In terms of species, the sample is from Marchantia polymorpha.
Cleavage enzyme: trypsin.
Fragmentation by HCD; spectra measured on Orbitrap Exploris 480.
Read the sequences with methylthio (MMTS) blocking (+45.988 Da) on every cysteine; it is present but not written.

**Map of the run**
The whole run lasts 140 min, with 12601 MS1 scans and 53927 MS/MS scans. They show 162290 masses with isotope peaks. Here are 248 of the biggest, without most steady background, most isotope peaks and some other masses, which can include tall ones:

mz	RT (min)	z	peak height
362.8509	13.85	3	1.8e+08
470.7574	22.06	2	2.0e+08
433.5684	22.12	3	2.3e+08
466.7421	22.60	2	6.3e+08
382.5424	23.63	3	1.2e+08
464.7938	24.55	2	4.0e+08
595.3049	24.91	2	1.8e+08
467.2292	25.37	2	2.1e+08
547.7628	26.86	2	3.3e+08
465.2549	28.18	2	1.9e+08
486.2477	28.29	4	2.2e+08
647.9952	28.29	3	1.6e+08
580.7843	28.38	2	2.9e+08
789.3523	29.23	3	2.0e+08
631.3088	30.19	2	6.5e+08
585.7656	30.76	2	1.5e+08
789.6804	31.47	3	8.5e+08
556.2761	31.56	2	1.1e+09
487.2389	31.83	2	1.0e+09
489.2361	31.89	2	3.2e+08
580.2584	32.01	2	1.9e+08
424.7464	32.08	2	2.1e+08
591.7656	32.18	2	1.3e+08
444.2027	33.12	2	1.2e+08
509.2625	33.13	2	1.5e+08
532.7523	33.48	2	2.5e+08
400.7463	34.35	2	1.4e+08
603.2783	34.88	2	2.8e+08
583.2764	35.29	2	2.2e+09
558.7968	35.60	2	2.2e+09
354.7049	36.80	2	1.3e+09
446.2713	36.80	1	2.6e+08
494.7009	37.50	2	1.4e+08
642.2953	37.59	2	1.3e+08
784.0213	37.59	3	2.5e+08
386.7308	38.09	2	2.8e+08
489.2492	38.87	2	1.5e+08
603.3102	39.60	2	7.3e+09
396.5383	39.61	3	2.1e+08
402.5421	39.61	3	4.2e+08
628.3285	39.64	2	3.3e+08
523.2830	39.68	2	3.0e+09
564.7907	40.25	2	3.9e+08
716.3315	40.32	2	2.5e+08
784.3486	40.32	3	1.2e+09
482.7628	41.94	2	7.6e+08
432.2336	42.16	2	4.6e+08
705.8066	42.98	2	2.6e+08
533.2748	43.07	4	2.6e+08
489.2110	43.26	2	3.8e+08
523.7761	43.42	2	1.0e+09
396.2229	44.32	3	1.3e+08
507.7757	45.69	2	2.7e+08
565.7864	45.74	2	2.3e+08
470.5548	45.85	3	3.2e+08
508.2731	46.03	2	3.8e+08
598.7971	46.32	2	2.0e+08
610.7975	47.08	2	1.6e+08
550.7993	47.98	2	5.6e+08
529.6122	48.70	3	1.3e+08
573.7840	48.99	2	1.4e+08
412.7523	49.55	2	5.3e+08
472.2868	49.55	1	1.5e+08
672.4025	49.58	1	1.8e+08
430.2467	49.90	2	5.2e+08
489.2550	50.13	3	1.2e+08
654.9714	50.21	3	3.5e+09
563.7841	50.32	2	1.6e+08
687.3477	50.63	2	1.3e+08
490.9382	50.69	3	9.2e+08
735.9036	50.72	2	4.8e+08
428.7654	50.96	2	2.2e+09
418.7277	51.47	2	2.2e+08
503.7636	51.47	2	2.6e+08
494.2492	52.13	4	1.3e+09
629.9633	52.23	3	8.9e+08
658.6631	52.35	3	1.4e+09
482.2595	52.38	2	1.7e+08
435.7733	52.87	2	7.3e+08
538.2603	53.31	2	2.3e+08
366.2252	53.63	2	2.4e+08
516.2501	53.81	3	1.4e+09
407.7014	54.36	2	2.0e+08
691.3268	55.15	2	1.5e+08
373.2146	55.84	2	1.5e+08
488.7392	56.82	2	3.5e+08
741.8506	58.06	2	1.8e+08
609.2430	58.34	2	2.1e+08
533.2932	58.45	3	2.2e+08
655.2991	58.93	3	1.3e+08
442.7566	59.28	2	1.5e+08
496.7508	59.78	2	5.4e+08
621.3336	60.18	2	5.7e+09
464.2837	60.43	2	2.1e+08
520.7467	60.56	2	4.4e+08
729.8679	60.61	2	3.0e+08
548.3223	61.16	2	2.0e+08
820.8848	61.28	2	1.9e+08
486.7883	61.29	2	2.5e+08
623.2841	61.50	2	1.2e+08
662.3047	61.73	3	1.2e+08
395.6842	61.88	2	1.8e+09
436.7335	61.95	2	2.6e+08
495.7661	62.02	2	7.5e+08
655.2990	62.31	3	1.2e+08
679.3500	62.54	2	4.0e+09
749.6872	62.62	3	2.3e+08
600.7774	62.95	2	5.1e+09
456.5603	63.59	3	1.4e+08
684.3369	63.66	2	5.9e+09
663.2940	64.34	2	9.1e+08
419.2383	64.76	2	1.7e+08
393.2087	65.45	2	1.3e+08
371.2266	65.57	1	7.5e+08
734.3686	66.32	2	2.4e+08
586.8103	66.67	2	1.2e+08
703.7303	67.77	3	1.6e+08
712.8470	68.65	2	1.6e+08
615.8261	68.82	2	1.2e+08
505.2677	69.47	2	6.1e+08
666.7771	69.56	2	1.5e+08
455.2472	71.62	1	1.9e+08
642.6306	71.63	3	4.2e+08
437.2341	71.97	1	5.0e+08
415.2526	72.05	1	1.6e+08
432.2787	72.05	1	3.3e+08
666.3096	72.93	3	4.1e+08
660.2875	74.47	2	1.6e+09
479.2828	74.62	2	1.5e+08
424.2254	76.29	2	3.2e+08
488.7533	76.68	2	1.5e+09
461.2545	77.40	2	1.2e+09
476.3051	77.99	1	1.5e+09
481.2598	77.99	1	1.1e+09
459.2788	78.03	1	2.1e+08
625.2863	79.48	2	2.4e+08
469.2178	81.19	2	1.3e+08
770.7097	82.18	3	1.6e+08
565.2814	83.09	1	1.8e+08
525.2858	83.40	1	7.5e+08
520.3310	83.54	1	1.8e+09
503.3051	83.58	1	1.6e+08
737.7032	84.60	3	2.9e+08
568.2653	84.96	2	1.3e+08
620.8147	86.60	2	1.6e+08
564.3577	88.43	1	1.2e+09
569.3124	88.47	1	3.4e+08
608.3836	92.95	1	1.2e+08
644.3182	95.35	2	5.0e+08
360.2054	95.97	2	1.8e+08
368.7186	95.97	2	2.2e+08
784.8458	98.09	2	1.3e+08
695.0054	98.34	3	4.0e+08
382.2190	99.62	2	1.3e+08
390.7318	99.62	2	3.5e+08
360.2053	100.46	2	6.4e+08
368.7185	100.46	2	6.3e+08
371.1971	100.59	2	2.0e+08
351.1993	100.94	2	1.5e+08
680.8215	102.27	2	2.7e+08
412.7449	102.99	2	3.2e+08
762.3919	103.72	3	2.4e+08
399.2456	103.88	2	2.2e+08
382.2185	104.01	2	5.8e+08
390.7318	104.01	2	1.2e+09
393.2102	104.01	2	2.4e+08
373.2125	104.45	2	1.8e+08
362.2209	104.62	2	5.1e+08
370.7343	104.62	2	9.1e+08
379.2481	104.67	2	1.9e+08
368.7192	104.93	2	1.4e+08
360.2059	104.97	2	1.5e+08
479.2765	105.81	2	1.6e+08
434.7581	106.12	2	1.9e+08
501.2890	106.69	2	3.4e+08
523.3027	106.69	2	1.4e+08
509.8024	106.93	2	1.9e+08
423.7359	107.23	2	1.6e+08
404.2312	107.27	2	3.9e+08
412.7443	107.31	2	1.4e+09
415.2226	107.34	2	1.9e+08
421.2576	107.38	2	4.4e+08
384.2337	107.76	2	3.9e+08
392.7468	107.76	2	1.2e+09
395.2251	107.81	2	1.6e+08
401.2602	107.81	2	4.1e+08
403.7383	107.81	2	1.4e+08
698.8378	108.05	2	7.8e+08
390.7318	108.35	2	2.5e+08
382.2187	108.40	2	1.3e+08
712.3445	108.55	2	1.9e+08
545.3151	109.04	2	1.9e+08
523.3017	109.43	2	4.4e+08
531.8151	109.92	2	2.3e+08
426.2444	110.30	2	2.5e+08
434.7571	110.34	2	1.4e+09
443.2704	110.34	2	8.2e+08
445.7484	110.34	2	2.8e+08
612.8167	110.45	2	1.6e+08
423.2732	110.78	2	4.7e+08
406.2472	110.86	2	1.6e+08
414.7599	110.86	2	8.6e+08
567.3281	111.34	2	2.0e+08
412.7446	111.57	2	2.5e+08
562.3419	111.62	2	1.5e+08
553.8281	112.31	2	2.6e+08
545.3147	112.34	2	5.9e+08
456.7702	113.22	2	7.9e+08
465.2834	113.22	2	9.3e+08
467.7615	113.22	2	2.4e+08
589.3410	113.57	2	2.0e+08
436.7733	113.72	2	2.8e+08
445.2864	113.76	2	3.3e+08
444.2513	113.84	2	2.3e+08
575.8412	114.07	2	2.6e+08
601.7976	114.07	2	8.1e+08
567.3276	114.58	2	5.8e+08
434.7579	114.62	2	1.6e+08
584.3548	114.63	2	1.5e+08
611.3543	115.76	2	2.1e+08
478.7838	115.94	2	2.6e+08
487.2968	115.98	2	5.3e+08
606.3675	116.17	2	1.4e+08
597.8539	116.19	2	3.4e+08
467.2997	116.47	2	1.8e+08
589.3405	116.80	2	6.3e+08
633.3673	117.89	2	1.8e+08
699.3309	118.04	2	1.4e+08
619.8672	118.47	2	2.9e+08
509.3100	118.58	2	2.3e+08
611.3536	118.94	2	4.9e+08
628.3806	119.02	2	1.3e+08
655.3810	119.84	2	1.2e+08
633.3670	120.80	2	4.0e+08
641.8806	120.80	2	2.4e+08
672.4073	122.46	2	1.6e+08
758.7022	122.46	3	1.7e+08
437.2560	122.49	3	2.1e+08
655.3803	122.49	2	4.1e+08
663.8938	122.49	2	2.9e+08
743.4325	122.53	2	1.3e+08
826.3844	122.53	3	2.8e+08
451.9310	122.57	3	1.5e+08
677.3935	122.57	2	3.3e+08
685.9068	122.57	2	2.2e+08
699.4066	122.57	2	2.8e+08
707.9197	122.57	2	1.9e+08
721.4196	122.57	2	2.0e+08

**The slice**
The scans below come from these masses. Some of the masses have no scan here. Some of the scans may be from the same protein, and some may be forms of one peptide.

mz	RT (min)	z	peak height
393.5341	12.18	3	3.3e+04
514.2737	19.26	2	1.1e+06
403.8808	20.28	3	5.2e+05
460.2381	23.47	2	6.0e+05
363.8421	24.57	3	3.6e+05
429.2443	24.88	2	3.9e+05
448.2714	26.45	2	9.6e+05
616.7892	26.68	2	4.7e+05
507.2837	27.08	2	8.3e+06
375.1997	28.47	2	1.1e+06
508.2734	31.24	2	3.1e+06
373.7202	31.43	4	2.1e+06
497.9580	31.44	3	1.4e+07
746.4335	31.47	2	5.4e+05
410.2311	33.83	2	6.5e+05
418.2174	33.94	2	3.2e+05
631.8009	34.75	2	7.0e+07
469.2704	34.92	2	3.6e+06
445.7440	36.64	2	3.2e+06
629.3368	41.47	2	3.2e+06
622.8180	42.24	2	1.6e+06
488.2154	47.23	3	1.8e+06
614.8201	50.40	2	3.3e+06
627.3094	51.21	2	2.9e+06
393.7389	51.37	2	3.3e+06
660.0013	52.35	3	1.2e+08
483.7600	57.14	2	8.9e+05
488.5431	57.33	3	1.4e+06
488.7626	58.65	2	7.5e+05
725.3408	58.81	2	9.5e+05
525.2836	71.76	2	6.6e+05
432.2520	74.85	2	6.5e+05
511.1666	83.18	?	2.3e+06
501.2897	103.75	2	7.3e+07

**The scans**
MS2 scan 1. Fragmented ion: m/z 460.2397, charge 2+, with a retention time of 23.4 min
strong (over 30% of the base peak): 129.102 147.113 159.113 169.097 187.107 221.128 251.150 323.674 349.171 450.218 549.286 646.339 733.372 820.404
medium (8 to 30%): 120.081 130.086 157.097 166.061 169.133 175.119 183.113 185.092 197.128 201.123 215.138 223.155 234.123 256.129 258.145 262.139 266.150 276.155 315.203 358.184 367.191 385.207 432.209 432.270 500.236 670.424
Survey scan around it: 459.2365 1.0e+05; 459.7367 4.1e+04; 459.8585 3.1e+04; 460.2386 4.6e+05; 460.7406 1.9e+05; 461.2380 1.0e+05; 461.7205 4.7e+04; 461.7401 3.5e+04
Peaks accounted for: y_1 +K (147.113); y_2 +D (262.139); y_3 +S (349.171); y_4 +T (450.218); y_5 +V (549.286); y_6 +P (646.339); y_6++ (323.674); y_7 +S (733.372); y_7++ (367.191); y_8 +S (820.404); b_2 +VS (187.107); y_1-H2O (129.102); y_1-NH3 (130.086); y_4-H2O (432.209); y_7-H2O++ (358.184); b_2-H2O (169.097); b_3-H2O (256.129); a_2 (159.113); internal-SP-CO (157.097); internal-PV-CO (169.133); internal-VT-H2O (183.113); internal-SP (185.092); internal-PV (197.128); internal-VT (201.123); internal-SPVT (385.207); internal-PVTSD (500.236)
Ranked matches: {"VSSPVTSDK": "99%"}

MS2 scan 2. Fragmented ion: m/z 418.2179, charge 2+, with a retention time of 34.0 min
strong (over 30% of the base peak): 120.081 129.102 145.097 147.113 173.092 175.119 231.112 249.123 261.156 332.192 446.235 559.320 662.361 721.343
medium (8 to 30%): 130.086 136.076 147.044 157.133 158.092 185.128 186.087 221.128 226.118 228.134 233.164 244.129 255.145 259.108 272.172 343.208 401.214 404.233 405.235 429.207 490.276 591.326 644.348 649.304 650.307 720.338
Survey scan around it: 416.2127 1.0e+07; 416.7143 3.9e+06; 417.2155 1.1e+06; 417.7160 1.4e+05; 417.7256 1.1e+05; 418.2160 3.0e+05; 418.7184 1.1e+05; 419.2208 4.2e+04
Peaks accounted for: y_1 +K (147.113); y_2 +N (261.156); y_3 +A (332.192); y_4 +N (446.235); y_5 +I (559.320); y_1-H2O (129.102); y_1-NH3 (130.086); y_2-NH3 (244.129); y_4-NH3 (429.207); b_2-H2O (259.108); a_2 (249.123); imm(F) (120.081)
Ranked matches: {"EFINANK": "95%"}

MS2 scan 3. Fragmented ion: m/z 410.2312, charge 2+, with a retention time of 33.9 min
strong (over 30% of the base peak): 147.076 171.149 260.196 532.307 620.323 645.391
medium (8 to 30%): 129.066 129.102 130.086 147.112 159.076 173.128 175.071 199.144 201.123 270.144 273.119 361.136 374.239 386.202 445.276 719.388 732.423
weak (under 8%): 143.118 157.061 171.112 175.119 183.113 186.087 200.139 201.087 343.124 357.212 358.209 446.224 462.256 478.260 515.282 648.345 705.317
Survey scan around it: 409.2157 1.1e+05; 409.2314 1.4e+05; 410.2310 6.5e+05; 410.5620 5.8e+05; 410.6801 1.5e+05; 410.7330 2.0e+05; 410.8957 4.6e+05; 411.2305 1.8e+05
Peaks accounted for: y_1 +K (147.112); y_2 +L (260.196); y_3 +N (374.239); y_4 +A (445.276); y_5 +S (532.307); y_6 +L (645.391); y_7 +S (732.423); b_2 +SS (175.071); b_5 +LSA (446.224); y_1-H2O (129.102); y_1-NH3 (130.086); y_3-NH3 (357.212); y_5-NH3 (515.282); b_2-H2O (157.061); b_3-H2O (270.144); a_2 (147.076); internal-SA (159.076); internal-SL-CO (173.128); internal-SL-H2O (183.113); internal-AN (186.087); internal-SL (201.123); internal-SAN (273.119); internal-LSAN (386.202)
Ranked matches: {"SSLSANLK": "99%"}

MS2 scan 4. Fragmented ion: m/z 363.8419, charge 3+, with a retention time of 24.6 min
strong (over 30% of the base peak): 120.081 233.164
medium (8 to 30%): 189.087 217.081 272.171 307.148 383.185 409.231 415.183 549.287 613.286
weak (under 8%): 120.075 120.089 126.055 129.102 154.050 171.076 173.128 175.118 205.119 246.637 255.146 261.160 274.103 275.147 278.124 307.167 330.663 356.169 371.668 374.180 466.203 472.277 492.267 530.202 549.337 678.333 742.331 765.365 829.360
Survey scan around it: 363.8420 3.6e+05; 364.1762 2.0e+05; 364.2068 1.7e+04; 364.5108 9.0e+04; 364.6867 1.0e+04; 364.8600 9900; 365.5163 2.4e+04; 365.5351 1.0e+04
Peaks accounted for: y_1 +R (175.118); y_2 +P (272.171); y_3 +H (409.231); y_3++ (205.119); y_5 +GM(+15.99) (613.286); y_5++ (307.148); y_6 +E (742.331); y_6++ (371.668); y_7 +S (829.360); y_7++ (415.183); b_2 +FI (261.160); y_2-NH3 (255.146); y_4-CH4SO (492.267); y_5-CH4SO (549.287); y_5-CH4SO++ (275.147); y_6-CH4SO (678.333); y_7-CH4SO (765.365); y_7-CH4SO++ (383.185); a_2 (233.164); internal-SE-CO (189.087); internal-SE (217.081); internal-SEG (274.103); imm(F) (120.081)
Ranked matches: {"FISEGM(+15.99)HPR": "99%"}

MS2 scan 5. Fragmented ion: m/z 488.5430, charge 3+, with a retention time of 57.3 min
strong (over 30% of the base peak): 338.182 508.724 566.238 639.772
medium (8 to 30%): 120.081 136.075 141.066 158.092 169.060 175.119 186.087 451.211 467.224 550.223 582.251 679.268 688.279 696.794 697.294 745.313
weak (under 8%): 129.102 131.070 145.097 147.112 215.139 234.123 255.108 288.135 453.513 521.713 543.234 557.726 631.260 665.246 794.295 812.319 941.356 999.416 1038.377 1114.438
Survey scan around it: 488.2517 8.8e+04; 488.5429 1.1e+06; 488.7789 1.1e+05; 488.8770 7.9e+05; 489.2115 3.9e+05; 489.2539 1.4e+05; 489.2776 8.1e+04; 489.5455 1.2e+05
Peaks accounted for: y_1 +R (175.119); y_2 +Y (338.182); y_3 +E (467.224); y_4 +D (582.251); y_5 +Y (745.313); y_6++ +R (451.211); y_7++ +D (508.724); y_8++ +N(+0.98) (566.238); y_9++ +F (639.772); y_10++ +N (696.794); b_2 +AN (186.087); y_7-NH3 (999.416); y_8-NH3 (1114.438); y_8-NH3++ (557.726); y_9-NH3++ (631.260); y_10-NH3++ (688.279); b_2-NH3 (169.060); a_2 (158.092); internal-N(+0.98)DRY (550.223); imm(F) (120.081); imm(Y) (136.075); y_10++ M+1 (697.294)
Ranked matches: {"ANFN(+0.98)DRYDEYR": "99%"}

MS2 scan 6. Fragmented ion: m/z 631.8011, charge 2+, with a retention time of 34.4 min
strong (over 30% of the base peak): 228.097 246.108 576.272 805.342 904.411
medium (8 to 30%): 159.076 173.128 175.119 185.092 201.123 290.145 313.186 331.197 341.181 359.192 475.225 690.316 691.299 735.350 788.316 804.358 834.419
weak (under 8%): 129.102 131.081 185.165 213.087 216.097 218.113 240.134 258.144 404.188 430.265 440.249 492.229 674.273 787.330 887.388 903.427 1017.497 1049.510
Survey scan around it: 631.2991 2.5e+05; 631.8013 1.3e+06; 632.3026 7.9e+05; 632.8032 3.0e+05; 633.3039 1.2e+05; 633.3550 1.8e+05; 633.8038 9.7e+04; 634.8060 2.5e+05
Peaks accounted for: y_4 (492.229); y_7 +SGV (735.350); y_8 +V (834.419); y_10 +SQ (1049.510); b_2 +DP (213.087); y_1-H2O (129.102); y_2-H2O (258.144); a_2 (185.092)
Ranked matches: {"DPSQVSGVSEEK with an M+1 precursor": "85%"}

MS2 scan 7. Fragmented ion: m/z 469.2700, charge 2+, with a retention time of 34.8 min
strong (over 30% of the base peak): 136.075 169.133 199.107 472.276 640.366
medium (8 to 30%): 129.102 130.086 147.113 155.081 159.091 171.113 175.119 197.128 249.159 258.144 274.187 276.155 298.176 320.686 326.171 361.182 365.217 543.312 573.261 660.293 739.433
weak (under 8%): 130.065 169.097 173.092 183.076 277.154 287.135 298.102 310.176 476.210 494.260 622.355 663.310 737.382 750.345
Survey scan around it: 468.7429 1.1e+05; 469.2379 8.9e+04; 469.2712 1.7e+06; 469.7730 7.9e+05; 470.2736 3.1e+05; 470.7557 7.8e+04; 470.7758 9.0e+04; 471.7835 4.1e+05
Peaks accounted for: y_1 +K (147.113); y_2 +E (276.155); y_4 +PV (472.276); y_5 +A (543.312); y_6 +P (640.366); y_6++ (320.686); y_7 +V (739.433); b_2 +TP (199.107); b_3 +V (298.176); y_1-H2O (129.102); y_1-NH3 (130.086); y_2-H2O (258.144); y_6-H2O (622.355); a_2 (171.113); internal-PA (169.097); internal-PV-CO (169.133); internal-PV (197.128); internal-PVE (326.171); internal-PVPA (365.217); internal-PAPVE (494.260)
Ranked matches: {"TPVPAPVEK": "99%"}

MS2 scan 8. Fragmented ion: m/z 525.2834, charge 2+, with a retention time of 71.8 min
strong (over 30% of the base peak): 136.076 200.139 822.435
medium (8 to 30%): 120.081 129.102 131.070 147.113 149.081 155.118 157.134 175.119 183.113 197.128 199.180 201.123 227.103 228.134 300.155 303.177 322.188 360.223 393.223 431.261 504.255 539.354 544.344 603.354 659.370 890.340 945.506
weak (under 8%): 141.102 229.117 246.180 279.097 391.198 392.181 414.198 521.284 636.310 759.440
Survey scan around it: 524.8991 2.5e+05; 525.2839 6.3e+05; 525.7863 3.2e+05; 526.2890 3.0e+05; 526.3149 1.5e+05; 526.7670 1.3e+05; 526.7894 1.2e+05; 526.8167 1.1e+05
Peaks accounted for: y_1 +K (147.113); y_2 +V (246.180); y_3 +N (360.223); y_4 +A (431.261); y_5 +I (544.344); y_6 +D (659.370); y_7 +Y (822.435); b_2 +NL (228.134); b_3 +Y (391.198); y_1-H2O (129.102); a_2 (200.139); internal-DI-CO (201.123); internal-DI (229.117); internal-YD (279.097); internal-DIA (300.155); internal-LYD (392.181); internal-DIAN (414.198); imm(Y) (136.076)
Ranked matches: {"NLYDIANVK": "99%"}

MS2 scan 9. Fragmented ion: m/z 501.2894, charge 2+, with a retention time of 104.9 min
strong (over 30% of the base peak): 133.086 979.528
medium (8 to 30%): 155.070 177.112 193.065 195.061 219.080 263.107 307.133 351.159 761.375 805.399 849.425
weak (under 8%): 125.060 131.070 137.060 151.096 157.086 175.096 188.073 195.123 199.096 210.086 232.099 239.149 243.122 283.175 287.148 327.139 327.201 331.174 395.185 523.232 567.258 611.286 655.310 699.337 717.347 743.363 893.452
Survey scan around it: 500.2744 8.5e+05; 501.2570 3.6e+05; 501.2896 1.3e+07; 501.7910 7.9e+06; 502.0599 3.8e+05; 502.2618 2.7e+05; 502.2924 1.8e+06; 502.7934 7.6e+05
Peaks accounted for: no ion series assigned
Ranked matches: unassigned

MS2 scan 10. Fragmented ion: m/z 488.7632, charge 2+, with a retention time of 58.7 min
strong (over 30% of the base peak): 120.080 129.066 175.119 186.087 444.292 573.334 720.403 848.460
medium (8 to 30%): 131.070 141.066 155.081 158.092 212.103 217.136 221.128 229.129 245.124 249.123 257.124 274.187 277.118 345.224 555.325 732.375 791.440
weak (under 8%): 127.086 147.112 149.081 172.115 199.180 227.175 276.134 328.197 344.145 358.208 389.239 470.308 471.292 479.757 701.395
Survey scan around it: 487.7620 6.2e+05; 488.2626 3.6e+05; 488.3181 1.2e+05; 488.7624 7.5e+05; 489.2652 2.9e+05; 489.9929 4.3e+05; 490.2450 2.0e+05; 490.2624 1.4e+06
Peaks accounted for: y_1 +R (175.119); y_2 +V (274.187); y_3 +A (345.224); y_4 +V (444.292); y_5 +E (573.334); y_6 +F (720.403); y_7 +A (791.440); y_8 +G (848.460); b_2 +GA (129.066); b_3 +G (186.087); b_4 +A (257.124); y_3-NH3 (328.197); y_5-H2O (555.325); a_3 (158.092); a_4 (229.129); parent-H2O++ (479.757); internal-FE-CO (249.123); internal-GAF (276.134); internal-FE (277.118); imm(F) (120.080)
Ranked matches: {"GAGAFEVAVR": "99%"}

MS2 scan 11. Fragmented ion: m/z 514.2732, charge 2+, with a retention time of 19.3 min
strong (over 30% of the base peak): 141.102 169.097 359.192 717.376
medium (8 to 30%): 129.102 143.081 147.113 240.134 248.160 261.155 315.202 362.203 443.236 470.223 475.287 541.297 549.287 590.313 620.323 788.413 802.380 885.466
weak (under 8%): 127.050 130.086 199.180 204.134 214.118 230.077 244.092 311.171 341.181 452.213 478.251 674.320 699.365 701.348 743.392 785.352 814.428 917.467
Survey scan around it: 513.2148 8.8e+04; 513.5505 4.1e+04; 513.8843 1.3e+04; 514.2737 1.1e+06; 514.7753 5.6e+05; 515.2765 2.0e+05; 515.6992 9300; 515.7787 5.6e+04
Peaks accounted for: y_1 +K (147.113); y_3 +PA (315.202); y_5 +PE (541.297); y_7 +TT (743.392); y_8 +A (814.428); y_9 +A (885.466); y_9++ (443.236); b_2 +AA (143.081); b_3 +A (214.118); y_1-H2O (129.102); y_1-NH3 (130.086)
Ranked matches: {"AAAATTPEPAK": "99%"}

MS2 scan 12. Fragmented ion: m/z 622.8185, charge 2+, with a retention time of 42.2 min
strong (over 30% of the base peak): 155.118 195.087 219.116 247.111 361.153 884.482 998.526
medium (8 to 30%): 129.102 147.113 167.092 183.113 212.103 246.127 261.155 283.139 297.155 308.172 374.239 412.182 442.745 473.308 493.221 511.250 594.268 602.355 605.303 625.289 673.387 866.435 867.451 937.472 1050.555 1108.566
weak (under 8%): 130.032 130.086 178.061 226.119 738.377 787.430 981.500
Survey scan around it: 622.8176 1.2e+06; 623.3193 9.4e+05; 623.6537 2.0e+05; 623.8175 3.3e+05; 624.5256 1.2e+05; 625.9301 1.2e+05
Peaks accounted for: y_1 +K (147.113); y_2 +N (261.155); y_3 +L (374.239); y_4 +V (473.308); y_5 +E (602.355); y_6 +A (673.387); y_7 +N (787.430); y_8 +P (884.482); y_8++ (442.745); y_9 +N (998.526); b_2 +M(+15.99)V (247.111); b_3 +N (361.153); y_1-H2O (129.102); y_1-NH3 (130.086); y_8-NH3 (867.451); y_9-NH3 (981.500); b_2-CH4SO (183.113); b_3-CH4SO (297.155); a_2 (219.116); internal-NP (212.103); internal-PNA (283.139); internal-PNAE (412.182); internal-PNAEV (511.250)
Ranked matches: {"M(+15.99)VNPNAEVLNK": "99%"}

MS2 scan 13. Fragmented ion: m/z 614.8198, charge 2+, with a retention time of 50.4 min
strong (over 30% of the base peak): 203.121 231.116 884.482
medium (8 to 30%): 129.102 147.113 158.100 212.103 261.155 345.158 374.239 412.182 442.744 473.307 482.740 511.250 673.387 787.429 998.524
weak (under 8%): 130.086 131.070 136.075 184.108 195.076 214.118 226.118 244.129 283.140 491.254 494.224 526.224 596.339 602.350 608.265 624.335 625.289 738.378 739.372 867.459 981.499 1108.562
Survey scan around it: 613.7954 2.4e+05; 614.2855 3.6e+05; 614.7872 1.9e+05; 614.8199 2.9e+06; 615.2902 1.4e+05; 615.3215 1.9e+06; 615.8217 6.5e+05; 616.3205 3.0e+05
Compared with scan 12, the neutral mass is about 16.00 Da lighter. Recurring here: that scan's y_3, y_4, y_5, y_6, y_7, y_8, y_8++ and y_9. Moved by the same mass: that scan's b_2 to 231.116, b_3 to 345.158.
Peaks accounted for: y_1 +K (147.113); y_2 +N (261.155); y_3 +L (374.239); y_4 +V (473.307); y_5 +E (602.350); y_6 +A (673.387); y_7 +N (787.429); y_8 +P (884.482); y_8++ (442.744); y_9 +N (998.524); b_2 +MV (231.116); b_3 +N (345.158); y_1-H2O (129.102); y_1-NH3 (130.086); y_2-NH3 (244.129); y_8-NH3 (867.459); y_9-NH3 (981.499); y_9-NH3++ (491.254); a_2 (203.121); internal-NP-CO (184.108); internal-NP (212.103); internal-VN (214.118); internal-PNA (283.140); internal-PNAE (412.182); internal-PNAEV (511.250); internal-PNAEVL (624.335)
Ranked matches: {"MVNPNAEVLNK": "99%"}

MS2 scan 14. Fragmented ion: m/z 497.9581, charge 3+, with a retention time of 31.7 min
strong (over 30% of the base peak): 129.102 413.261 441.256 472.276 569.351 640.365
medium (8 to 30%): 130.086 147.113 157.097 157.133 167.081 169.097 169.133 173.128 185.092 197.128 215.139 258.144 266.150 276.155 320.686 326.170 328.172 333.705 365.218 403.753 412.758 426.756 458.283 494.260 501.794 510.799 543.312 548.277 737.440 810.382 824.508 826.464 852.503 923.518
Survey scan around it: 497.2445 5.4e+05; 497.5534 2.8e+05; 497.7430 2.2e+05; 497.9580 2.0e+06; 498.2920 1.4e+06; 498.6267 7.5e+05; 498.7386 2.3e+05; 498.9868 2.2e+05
Peaks accounted for: y_1 +K (147.113); y_2 +E (276.155); y_4 +PV (472.276); y_5 +A (543.312); y_6 +P (640.365); y_6++ (320.686); y_8 +SV (826.464); y_9 +P (923.518); b_3 +RGN (328.172); b_4 +I (441.256); b_5 +K (569.351); b_6++ +P (333.705); b_8 +SV (852.503); b_8++ (426.756); b_10++ +PA (510.799); y_1-H2O (129.102); y_1-NH3 (130.086); y_2-H2O (258.144); b_10-H2O++ (501.794); a_4 (413.261); a_8 (824.508); internal-PS-CO (157.097); internal-PS-H2O (167.081); internal-PA (169.097); internal-VP-CO (169.133); internal-PS (185.092); internal-VP (197.128); internal-PAP (266.150); internal-PVE (326.170); internal-VPAP (365.218); internal-PAPVE (494.260)
Ranked matches: {"RGNIKPSVPAPVEK": "99%"}

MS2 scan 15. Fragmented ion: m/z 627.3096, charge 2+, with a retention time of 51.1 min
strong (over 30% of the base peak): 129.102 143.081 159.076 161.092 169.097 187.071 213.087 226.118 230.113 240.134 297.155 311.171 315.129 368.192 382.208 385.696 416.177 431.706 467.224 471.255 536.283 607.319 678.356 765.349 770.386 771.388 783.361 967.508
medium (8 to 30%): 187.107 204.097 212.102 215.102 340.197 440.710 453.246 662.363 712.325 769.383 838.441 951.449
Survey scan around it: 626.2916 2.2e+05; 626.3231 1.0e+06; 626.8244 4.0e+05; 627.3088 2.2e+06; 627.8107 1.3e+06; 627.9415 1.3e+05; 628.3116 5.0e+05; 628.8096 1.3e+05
Peaks accounted for: y_2 +AA (161.092); y_6 (471.255); y_11 (838.441); b_2 +DA (187.071); b_3 +Q (315.129); b_4 +T (416.177); b_8 (712.325); b_9 +A (783.361); b_11 +PA (951.449); y_2-H2O (143.081); b_9-H2O (765.349); a_2 (159.076); internal-PGA (226.118); internal-AAP (240.134); internal-PGAA (297.155); internal-AAAP (311.171); internal-PGAAA (368.192); internal-PAAAA (382.208)
Ranked matches: {"DAQTPGAAAPAAAAA": "99%"}

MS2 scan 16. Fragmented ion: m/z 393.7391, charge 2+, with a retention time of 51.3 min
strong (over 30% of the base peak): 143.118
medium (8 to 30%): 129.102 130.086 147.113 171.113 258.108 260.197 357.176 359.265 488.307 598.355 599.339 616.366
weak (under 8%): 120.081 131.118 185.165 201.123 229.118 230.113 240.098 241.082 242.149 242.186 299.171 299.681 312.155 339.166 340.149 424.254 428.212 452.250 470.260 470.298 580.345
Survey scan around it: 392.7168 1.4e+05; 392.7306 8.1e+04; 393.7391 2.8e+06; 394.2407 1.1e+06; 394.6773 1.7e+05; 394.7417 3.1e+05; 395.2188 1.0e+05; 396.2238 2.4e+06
Peaks accounted for: y_1 +K (147.113); y_2 +L (260.197); y_3 +V (359.265); y_4 +E (488.307); y_5 +Q (616.366); b_2 +GL (171.113); b_3 +Q (299.171); b_4 +E (428.212); y_1-H2O (129.102); y_1-NH3 (130.086); y_2-H2O (242.186); y_4-H2O (470.298); y_5-H2O (598.355); y_5-NH3 (599.339); y_5-H2O++ (299.681); a_2 (143.118); internal-EV-CO (201.123); internal-EV (229.118); internal-QE-CO (230.113); internal-QE-H2O (240.098); internal-LQ (242.149); internal-QE (258.108); internal-QEV-H2O (339.166); internal-QEV (357.176); internal-LQEV (470.260)
Ranked matches: {"GLQEVLK": "99%"}

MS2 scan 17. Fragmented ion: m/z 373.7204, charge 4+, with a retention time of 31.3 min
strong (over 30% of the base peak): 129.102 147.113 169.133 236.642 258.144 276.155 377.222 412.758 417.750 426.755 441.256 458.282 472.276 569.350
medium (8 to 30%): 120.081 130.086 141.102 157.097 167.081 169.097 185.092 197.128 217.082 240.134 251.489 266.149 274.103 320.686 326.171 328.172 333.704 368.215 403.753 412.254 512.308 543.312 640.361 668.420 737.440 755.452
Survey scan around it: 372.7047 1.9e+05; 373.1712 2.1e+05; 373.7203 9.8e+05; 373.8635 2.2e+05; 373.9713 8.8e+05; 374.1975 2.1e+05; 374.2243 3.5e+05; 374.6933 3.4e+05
The same neutral mass as scan 14, in a different charge state and at about the same time. The peaks in common include that scan's b_6++, b_8++, y_1, y_2, y_4, y_5, y_6 and y_6++.
Peaks accounted for: y_1 +K (147.113); y_2 +E (276.155); y_4 +PV (472.276); y_4++ (236.642); y_5 +A (543.312); y_6 +P (640.361); y_6++ (320.686); b_3 +RGN (328.172); b_4 +I (441.256); b_5 +K (569.350); b_6++ +P (333.704); b_7++ +S (377.222); b_8++ +V (426.755); y_1-H2O (129.102); y_1-NH3 (130.086); y_2-H2O (258.144); b_7-H2O++ (368.215); b_8-H2O++ (417.750); internal-PA-CO (141.102); internal-PS-CO (157.097); internal-PS-H2O (167.081); internal-PA (169.097); internal-VP-CO (169.133); internal-PS (185.092); internal-VP (197.128); internal-PAP (266.149); internal-PVE (326.171); internal-KPSV (412.254)
Ranked matches: {"RGNIKPSVPAPVEK": "99%"}

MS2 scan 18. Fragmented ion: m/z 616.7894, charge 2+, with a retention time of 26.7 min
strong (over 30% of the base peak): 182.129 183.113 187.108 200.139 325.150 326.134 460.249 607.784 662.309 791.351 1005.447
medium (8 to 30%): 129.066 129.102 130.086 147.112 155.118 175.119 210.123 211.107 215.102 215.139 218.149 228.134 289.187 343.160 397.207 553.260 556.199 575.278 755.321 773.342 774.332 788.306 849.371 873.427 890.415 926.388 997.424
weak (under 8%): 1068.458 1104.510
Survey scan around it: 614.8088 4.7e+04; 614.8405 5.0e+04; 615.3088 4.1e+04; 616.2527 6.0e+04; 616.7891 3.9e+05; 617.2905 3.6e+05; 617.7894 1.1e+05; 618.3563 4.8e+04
Peaks accounted for: y_1 +K (147.112); y_2 +A (218.149); y_3 +A (289.187); y_5 +GN (460.249); y_6 +D (575.278); y_7 +S (662.309); y_8 +E (791.351); y_9 +V (890.415); y_10 +D (1005.447); y_11 +V (1104.510); b_2 +QV (228.134); b_3 +D (343.160); y_1-H2O (129.102); y_1-NH3 (130.086); y_8-NH3 (774.332); b_2-H2O (210.123); b_2-NH3 (211.107); b_3-H2O (325.150); b_3-NH3 (326.134); b_5-H2O (553.260); b_7-H2O (755.321); b_9-H2O (926.388); b_10-H2O (997.424); b_11-H2O (1068.458); a_2 (200.139); parent-H2O++ (607.784); internal-VD-CO (187.108); internal-VD (215.102)
Ranked matches: {"QVDVESDGNAAK": "99%"}

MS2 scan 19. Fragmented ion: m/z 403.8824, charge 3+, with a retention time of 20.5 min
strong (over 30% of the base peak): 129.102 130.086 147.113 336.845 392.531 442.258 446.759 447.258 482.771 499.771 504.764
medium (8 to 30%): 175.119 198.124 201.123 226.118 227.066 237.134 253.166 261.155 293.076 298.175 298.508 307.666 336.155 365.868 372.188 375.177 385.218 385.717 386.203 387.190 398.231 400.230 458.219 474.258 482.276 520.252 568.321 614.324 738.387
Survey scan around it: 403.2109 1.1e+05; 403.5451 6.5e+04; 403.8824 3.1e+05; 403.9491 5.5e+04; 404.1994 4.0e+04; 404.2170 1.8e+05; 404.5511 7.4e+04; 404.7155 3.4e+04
Peaks accounted for: y_1 +K (147.113); y_2 +N (261.155); y_5 +PQQ (614.324); y_5++ (307.666); y_6++ +R (385.717); y_7++ +L (442.258); y_8++ +D (499.771); y_9+++ +P (365.868); y_1-H2O (129.102); y_1-NH3 (130.086); y_3-NH3 (372.188); internal-DLR (385.218)
Ranked matches: {"NPDLRPQQNK": "99%"}

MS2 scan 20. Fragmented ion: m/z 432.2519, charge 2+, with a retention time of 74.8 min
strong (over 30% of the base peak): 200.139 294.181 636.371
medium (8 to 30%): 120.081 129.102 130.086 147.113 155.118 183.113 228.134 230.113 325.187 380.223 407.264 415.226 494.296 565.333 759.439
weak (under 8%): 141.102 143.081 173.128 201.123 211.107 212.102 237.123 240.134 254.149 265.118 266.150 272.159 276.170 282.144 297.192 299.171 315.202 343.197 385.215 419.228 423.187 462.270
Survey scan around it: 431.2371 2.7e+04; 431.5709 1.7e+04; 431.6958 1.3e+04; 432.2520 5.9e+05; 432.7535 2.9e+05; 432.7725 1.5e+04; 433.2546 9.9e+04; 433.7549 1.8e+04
Peaks accounted for: y_1 +K (147.113); y_2 +F (294.181); y_3 +L (407.264); y_4 +S (494.296); y_5 +A (565.333); y_6 +A (636.371); b_2 +NL (228.134); b_3 +A (299.171); y_1-H2O (129.102); y_1-NH3 (130.086); y_2-H2O (276.170); b_2-NH3 (211.107); b_3-NH3 (282.144); a_2 (200.139); internal-AA (143.081); internal-SL-CO (173.128); internal-SL-H2O (183.113); internal-SL (201.123); internal-AAS-H2O (212.102); internal-AAS (230.113); internal-ASL-H2O (254.149); internal-ASL (272.159); internal-LAAS (343.197); internal-ASLF (419.228); imm(F) (120.081)
Ranked matches: {"NLAASLFK": "99%"}

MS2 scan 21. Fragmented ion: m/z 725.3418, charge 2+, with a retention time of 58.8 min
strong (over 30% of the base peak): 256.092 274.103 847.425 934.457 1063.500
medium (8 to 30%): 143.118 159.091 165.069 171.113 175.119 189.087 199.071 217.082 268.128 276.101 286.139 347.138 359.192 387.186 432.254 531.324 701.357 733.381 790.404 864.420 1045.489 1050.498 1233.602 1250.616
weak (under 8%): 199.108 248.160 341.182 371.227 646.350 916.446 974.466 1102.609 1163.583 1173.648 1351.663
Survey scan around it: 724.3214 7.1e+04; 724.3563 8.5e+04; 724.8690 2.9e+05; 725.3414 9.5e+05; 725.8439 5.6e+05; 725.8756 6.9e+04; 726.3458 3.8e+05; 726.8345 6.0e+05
Peaks accounted for: y_1 +R (175.119); y_4 +GSL (432.254); y_5 +V (531.324); y_6 +D (646.350); y_7 +S (733.381); y_8 +G (790.404); y_9 +G (847.425); y_10 +S (934.457); y_11 +E (1063.500); y_13 +GI (1233.602); b_2 +DT (217.082); b_3 +G (274.103); b_4 +I (387.186); y_10-H2O (916.446); y_11-H2O (1045.489); b_2-H2O (199.071); b_3-H2O (256.092); a_2 (189.087); a_4 (359.192); internal-GI-CO (143.118); internal-GI (171.113)
Ranked matches: {"DTGIESGGSDVGSLR": "99%"}

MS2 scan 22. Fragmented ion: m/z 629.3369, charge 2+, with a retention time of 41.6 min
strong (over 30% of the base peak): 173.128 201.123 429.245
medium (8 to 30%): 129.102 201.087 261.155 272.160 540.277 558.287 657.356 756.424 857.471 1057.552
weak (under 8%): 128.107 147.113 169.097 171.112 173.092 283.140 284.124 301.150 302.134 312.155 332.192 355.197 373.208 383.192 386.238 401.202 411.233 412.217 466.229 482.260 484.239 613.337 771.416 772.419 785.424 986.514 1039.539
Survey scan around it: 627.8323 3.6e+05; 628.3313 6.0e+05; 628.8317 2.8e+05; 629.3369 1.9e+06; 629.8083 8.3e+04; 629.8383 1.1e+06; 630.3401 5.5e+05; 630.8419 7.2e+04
Peaks accounted for: y_1 +K (147.113); y_2 +N (261.155); y_3 +A (332.192); y_4 +P (429.245); y_5 +E (558.287); y_6 +V (657.356); y_7 +V (756.424); y_8 +T (857.471); y_9 +E (986.514); y_10 +A (1057.552); b_2 +TV (201.123); b_3 +A (272.160); b_4 +E (401.202); y_1-H2O (129.102); y_4-H2O (411.233); y_4-NH3 (412.217); y_5-H2O (540.277); y_10-H2O (1039.539); b_4-H2O (383.192); b_5-H2O (484.239); a_2 (173.128); a_4 (373.208); internal-PA (169.097); internal-VA (171.112); internal-AE-CO (173.092); internal-AE (201.087); internal-PAN (283.140); internal-AET-H2O (284.124); internal-AET (302.134)
Ranked matches: {"TVAETVVEPANK": "99%"}

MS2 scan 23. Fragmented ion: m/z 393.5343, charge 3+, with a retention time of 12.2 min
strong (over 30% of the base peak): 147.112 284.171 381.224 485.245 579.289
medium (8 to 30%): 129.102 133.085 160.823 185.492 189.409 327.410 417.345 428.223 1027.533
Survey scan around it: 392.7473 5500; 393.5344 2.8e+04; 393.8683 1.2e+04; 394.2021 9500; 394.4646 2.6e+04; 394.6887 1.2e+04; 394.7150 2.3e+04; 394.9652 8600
Peaks accounted for: y_1 +K (147.112); y_2 +H (284.171); y_3 +P (381.224); b_4 (428.223); b_5 +G (485.245); y_1-H2O (129.102); y_5-H2O (579.289)
Ranked matches: {"RVGDGPESPHK": "95%"}

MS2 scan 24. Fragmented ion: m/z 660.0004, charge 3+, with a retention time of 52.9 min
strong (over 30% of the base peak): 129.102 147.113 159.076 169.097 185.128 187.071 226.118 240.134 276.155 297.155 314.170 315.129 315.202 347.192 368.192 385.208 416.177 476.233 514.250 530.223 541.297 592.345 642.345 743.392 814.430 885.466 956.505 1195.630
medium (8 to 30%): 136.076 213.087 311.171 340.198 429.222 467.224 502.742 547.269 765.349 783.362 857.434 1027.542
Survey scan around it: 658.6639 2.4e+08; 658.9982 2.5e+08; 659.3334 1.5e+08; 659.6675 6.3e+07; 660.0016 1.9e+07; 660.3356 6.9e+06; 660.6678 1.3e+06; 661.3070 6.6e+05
Against scan 15, the neutral mass is about 724.37 Da heavier. Recurring here: scan 15's b_2, b_3, b_4 and b_9. Moved by the same mass: scan 15's y_2 to 885.466 (y_9 here), y_6 to 1195.630 (y_13 here).
Peaks accounted for: y_1 +K (147.113); y_3 +PA (315.202); y_5 +PE (541.297); y_6 +T (642.345); y_7 +T (743.392); y_8 +A (814.430); y_9 +A (885.466); y_10 +A (956.505); y_11 +A (1027.542); y_13 +PA (1195.630); b_2 +DA (187.071); b_3 +Q (315.129); b_4 +T (416.177); b_9 (783.362); y_1-H2O (129.102); b_9-H2O (765.349); a_2 (159.076); internal-AP (169.097); internal-PGA (226.118); internal-AAP (240.134); internal-PGAA (297.155); internal-AAAP (311.171); internal-PGAAA (368.192)
Ranked matches: {"DAQTPGAAAPAAAAATTPEPAK": "99%"}

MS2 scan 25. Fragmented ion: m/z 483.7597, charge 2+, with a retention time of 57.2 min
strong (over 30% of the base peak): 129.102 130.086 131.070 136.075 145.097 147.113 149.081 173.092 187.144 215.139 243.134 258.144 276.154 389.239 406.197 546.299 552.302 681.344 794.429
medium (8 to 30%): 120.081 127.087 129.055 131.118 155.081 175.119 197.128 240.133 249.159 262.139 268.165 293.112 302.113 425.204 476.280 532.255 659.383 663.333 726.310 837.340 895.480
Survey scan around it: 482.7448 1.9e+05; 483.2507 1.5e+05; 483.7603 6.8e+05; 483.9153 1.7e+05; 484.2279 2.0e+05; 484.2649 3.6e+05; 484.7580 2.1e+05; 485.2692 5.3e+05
Peaks accounted for: y_1 +K (147.113); y_2 +E (276.154); y_3 +L (389.239); y_4 +Y (552.302); y_5 +E (681.344); y_6 +L (794.429); y_7 +T (895.480); b_2 +AT (173.092); y_1-H2O (129.102); y_1-NH3 (130.086); y_2-H2O (258.144); y_5-H2O (663.333); b_2-H2O (155.081); b_3-H2O (268.165); a_2 (145.097); internal-TL-CO (187.144); internal-TL-H2O (197.128); internal-TL (215.139); internal-LE (243.134); internal-EY (293.112); internal-LEY (406.197); imm(Y) (136.075)
Ranked matches: {"ATLEYLEK": "99%"}

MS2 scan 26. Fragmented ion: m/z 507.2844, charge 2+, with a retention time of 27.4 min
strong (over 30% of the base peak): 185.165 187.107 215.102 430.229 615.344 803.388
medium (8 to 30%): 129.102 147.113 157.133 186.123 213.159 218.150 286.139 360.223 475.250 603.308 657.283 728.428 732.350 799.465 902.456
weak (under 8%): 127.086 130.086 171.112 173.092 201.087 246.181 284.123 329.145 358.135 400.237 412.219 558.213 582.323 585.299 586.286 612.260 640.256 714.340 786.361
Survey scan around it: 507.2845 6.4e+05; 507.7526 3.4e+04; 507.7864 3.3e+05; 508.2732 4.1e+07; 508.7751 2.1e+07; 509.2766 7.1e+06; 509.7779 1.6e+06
Peaks accounted for: y_1 +K (147.113); y_2 +A (218.150); y_4 +PD (430.229); y_6 +GK (615.344); y_7 +I (728.428); y_8 +A (799.465); y_8++ (400.237); b_2 +DV (215.102); b_3 +A (286.139); y_1-H2O (129.102); y_1-NH3 (130.086); y_4-H2O (412.219); a_2 (187.107); internal-PDA (284.123)
Ranked matches: {"DVAIGKPDAK": "99%"}

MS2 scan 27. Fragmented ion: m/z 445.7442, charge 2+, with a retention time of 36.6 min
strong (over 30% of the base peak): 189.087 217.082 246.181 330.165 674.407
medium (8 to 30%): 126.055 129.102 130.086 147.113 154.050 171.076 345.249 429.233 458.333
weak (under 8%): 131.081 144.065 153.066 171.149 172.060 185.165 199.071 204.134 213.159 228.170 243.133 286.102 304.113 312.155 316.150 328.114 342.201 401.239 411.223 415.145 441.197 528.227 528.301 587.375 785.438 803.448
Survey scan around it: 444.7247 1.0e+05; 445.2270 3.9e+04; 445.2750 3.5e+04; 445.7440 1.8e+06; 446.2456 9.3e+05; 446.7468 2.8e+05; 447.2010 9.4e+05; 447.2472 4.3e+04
Peaks accounted for: y_1 +K (147.113); y_2 +V (246.181); y_3 +V (345.249); y_4 +L (458.333); y_5 +E (587.375); y_6 +S (674.407); y_7 +E (803.448); b_2 +SE (217.082); b_3 +S (304.113); y_1-H2O (129.102); y_1-NH3 (130.086); y_2-H2O (228.170); y_7-H2O (785.438); b_2-H2O (199.071); b_3-H2O (286.102); b_4-H2O (415.145); b_5-H2O (528.227); a_2 (189.087); internal-LV-CO (185.165); internal-LV (213.159); internal-EL (243.133); internal-SEL-H2O (312.155); internal-SEL (330.165); internal-ELV (342.201); internal-SELV (429.233)
Ranked matches: {"SESELVVK": "99%"}

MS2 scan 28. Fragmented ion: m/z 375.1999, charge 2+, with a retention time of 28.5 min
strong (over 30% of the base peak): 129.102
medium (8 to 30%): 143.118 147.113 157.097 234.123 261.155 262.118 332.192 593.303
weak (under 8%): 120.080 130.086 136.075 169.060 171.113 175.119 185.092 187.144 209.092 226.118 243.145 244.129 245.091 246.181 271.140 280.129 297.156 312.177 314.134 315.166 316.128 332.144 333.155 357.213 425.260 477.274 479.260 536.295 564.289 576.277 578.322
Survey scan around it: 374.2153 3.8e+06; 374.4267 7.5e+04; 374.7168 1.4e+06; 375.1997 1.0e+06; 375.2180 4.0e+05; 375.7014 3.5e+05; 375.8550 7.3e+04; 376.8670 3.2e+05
Peaks accounted for: y_1 +K (147.113); y_2 +N (261.155); y_3 +A (332.192); y_4 +F (479.260); y_5 +N (593.303); y_5++ (297.156); b_2 +GV (157.097); b_3 +N (271.140); y_1-NH3 (130.086); y_2-NH3 (244.129); y_3-NH3 (315.166); y_5-NH3 (576.277); a_2 (129.102); a_3 (243.145); internal-NF-CO (234.123); internal-NF (262.118); internal-NFA (333.155); imm(F) (120.080)
Ranked matches: {"GVNFANK": "98%"}

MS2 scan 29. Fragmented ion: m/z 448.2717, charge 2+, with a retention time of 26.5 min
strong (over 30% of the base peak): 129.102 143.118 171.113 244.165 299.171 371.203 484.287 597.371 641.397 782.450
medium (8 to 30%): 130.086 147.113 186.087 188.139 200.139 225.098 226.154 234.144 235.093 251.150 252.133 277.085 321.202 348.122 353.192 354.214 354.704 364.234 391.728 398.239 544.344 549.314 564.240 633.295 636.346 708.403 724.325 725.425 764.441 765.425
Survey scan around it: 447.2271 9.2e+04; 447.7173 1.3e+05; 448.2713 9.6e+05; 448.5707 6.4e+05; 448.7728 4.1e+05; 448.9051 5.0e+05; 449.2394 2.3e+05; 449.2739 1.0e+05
Peaks accounted for: y_1 +K (147.113); y_2 +S (234.144); y_3 +H (371.203); y_4 +I (484.287); y_5 +I (597.371); y_6 +Q (725.425); y_7 +G (782.450); y_7++ (391.728); b_2 +LG (171.113); b_3 +Q (299.171); y_1-H2O (129.102); y_1-NH3 (130.086); y_3-H2O (353.192); y_6-NH3 (708.403); y_6-H2O++ (354.214); y_6-NH3++ (354.704); y_7-H2O (764.441); y_7-NH3 (765.425); a_2 (143.118); internal-GQ (186.087); internal-HS (225.098); internal-IH (251.150); internal-IIH (364.234)
Ranked matches: {"LGQIIHSK": "99%"}

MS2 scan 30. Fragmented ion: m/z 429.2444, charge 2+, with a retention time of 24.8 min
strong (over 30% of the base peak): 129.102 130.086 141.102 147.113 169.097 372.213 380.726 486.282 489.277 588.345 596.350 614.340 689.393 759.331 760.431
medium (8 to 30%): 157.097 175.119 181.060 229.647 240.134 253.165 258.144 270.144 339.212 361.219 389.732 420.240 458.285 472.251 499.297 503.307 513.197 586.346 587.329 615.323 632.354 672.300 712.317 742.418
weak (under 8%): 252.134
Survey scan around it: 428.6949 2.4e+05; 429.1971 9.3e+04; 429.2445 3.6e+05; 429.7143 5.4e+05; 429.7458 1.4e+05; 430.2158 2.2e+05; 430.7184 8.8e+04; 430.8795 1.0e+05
Peaks accounted for: y_1 +R (175.119); y_3 +VS (361.219); y_4 +Q (489.277); y_5 +V (588.345); y_6 +T (689.393); y_7 +A (760.431); b_2 +PA (169.097); b_3 +T (270.144); y_4-NH3 (472.251); y_7-H2O (742.418); b_3-H2O (252.134); a_2 (141.102); parent-H2O++ (420.240)
Ranked matches: {"PATVQVSR": "99%"}

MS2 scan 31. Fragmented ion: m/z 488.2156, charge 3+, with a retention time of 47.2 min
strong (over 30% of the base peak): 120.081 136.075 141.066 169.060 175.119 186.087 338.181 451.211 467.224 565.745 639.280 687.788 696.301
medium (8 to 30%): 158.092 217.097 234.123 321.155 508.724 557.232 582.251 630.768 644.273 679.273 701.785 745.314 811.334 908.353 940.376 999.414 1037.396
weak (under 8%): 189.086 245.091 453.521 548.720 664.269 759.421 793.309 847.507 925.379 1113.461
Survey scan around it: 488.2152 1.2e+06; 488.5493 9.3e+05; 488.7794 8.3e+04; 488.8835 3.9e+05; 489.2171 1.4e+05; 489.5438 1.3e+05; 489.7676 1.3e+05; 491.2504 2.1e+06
Relative to scan 5, this peptide measures about 0.98 Da lighter. The peaks in common include that scan's b_2, y_1, y_2, y_3, y_4, y_5, y_6++ and y_7++. Shifted by that mass, divided by the ion's charge: that scan's y_8++ to 565.745, y_9++ to 639.280, y_10++ to 696.301.
Peaks accounted for: y_1 +R (175.119); y_2 +Y (338.181); y_3 +E (467.224); y_4 +D (582.251); y_5 +Y (745.314); y_6++ +R (451.211); y_7++ +D (508.724); y_8++ +N (565.745); y_9++ +F (639.280); y_10++ +N (696.301); b_2 +AN (186.087); y_2-NH3 (321.155); y_7-NH3 (999.414); y_8-NH3 (1113.461); y_8-NH3++ (557.232); y_9-NH3++ (630.768); y_10-NH3++ (687.788); b_2-NH3 (169.060); a_2 (158.092); imm(F) (120.081); imm(Y) (136.075)
Ranked matches: {"ANFNDRYDEYR": "99%"}

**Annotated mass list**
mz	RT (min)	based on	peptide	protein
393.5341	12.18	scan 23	RVGDGPESPHK	BAT2 N-terminal domain-containing protein (A0A176WN51)
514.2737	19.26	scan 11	AAAATTPEPAK	FK506-binding protein (A0AAF6BJJ2)
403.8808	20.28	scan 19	NPDLRPQQNK	BAT2 N-terminal domain-containing protein (A0A176WN51)
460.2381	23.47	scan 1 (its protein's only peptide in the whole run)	VSSPVTSDK	PROP1-like PPR domain-containing protein (A0A176VWG0) (rests on one peptide)
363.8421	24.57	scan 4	FISEGM(+15.99)HPR	T-complex protein 1 subunit zeta (A0A176VNV5)
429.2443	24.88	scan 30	PATVQVSR	BAT2 N-terminal domain-containing protein (A0A176WN51)
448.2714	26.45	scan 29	LGQIIHSK	60S ribosomal protein L7a (A0A176W861)
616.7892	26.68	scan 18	QVDVESDGNAAK	BAT2 N-terminal domain-containing protein (A0A176WN51)
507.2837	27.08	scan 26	DVAIGKPDAK	FK506-binding protein (A0AAF6BJJ2)
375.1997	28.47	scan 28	GVNFANK	malate dehydrogenase (A0A176VFG8)
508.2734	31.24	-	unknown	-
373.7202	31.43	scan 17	RGNIKPSVPAPVEK	a variant or close relative of 60S ribosomal protein L7a (A0A176W861)
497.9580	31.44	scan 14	RGNIKPSVPAPVEK	a variant or close relative of 60S ribosomal protein L7a (A0A176W861)
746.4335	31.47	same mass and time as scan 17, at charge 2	RGNIKPSVPAPVEK	a variant or close relative of 60S ribosomal protein L7a (A0A176W861)
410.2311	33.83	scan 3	SSLSANLK	BAT2 N-terminal domain-containing protein (A0A176WN51)
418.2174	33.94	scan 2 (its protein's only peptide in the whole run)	EFINANK	Thioredoxin reductase (A0A176WIW9) (rests on one peptide)
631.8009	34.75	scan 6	DPSQVSGVSEEK with an M+1 precursor	BAT2 N-terminal domain-containing protein (A0A176WN51)
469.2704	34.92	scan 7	TPVPAPVEK	60S ribosomal protein L7a (A0A176W861)
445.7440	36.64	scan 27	SESELVVK	non-specific serine/threonine protein kinase (A0A176VKU9)
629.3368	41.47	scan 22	TVAETVVEPANK	non-specific serine/threonine protein kinase (A0A176VKU9)
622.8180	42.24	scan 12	M(+15.99)VNPNAEVLNK	T-complex protein 1 subunit zeta (A0A176VNV5)
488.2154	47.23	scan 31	ANFNDRYDEYR	60S ribosomal protein L7a (A0A176W861)
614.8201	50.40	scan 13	MVNPNAEVLNK	T-complex protein 1 subunit zeta (A0A176VNV5)
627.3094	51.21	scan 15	DAQTPGAAAPAAAAA	FK506-binding protein (A0AAF6BJJ2)
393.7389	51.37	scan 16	GLQEVLK	T-complex protein 1 subunit zeta (A0A176VNV5)
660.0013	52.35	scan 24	DAQTPGAAAPAAAAATTPEPAK	FK506-binding protein (A0AAF6BJJ2)
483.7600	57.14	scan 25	ATLEYLEK	T-complex protein 1 subunit zeta (A0A176VNV5)
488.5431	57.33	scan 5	ANFN(+0.98)DRYDEYR	60S ribosomal protein L7a (A0A176W861)
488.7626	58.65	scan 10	GAGAFEVAVR	T-complex protein 1 subunit zeta (A0A176VNV5)
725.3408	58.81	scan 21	DTGIESGGSDVGSLR	BAT2 N-terminal domain-containing protein (A0A176WN51)
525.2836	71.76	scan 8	NLYDIANVK	malate dehydrogenase (A0A176VFG8)
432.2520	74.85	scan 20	NLAASLFK	60S ribosomal protein L7a (A0A176W861)
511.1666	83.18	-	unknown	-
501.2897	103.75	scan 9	probably an ethoxylated polymer, in a series 44.026 Da apart in neutral mass	-

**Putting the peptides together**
- Scans 3, 6, 18, 19, 21, 23 and 30: 7 peptides of BAT2 N-terminal domain-containing protein (AXG93_1487s1160, A0A176WN51). These scans cover residues 232-241, 662-673, 708-719, 872-882, 939-946, 1369-1383 and 1612-1619 of its 2053 residues.
- Scans 4, 10, 12, 13, 16 and 25: 5 peptides of T-complex protein 1 subunit zeta (AXG93_777s1070, A0A176VNV5). These scans cover residues 73-83, 96-102, 176-184, 196-203 and 481-490 of its 603 residues.
- Scans 5, 7, 14, 17, 20, 29 and 31: 5 peptides of 60S ribosomal protein L7a (AXG93_3825s1270, A0A176W861) or of its close relatives.
- Scans 8 and 28: 2 peptides of malate dehydrogenase (AXG93_3756s1060, A0A176VFG8). These scans cover residues 168-176 and 446-452 of its 457 residues.
- Scans 11, 15, 24 and 26: 4 peptides of FK506-binding protein (Mp_5g18010, A0AAF6BJJ2). These scans cover residues 266-287 and 345-354 of its 447 residues.
- Scans 22 and 27: 2 peptides of non-specific serine/threonine protein kinase (AXG93_3873s1330, A0A176VKU9). These scans cover residues 185-192 and 563-574 of its 586 residues.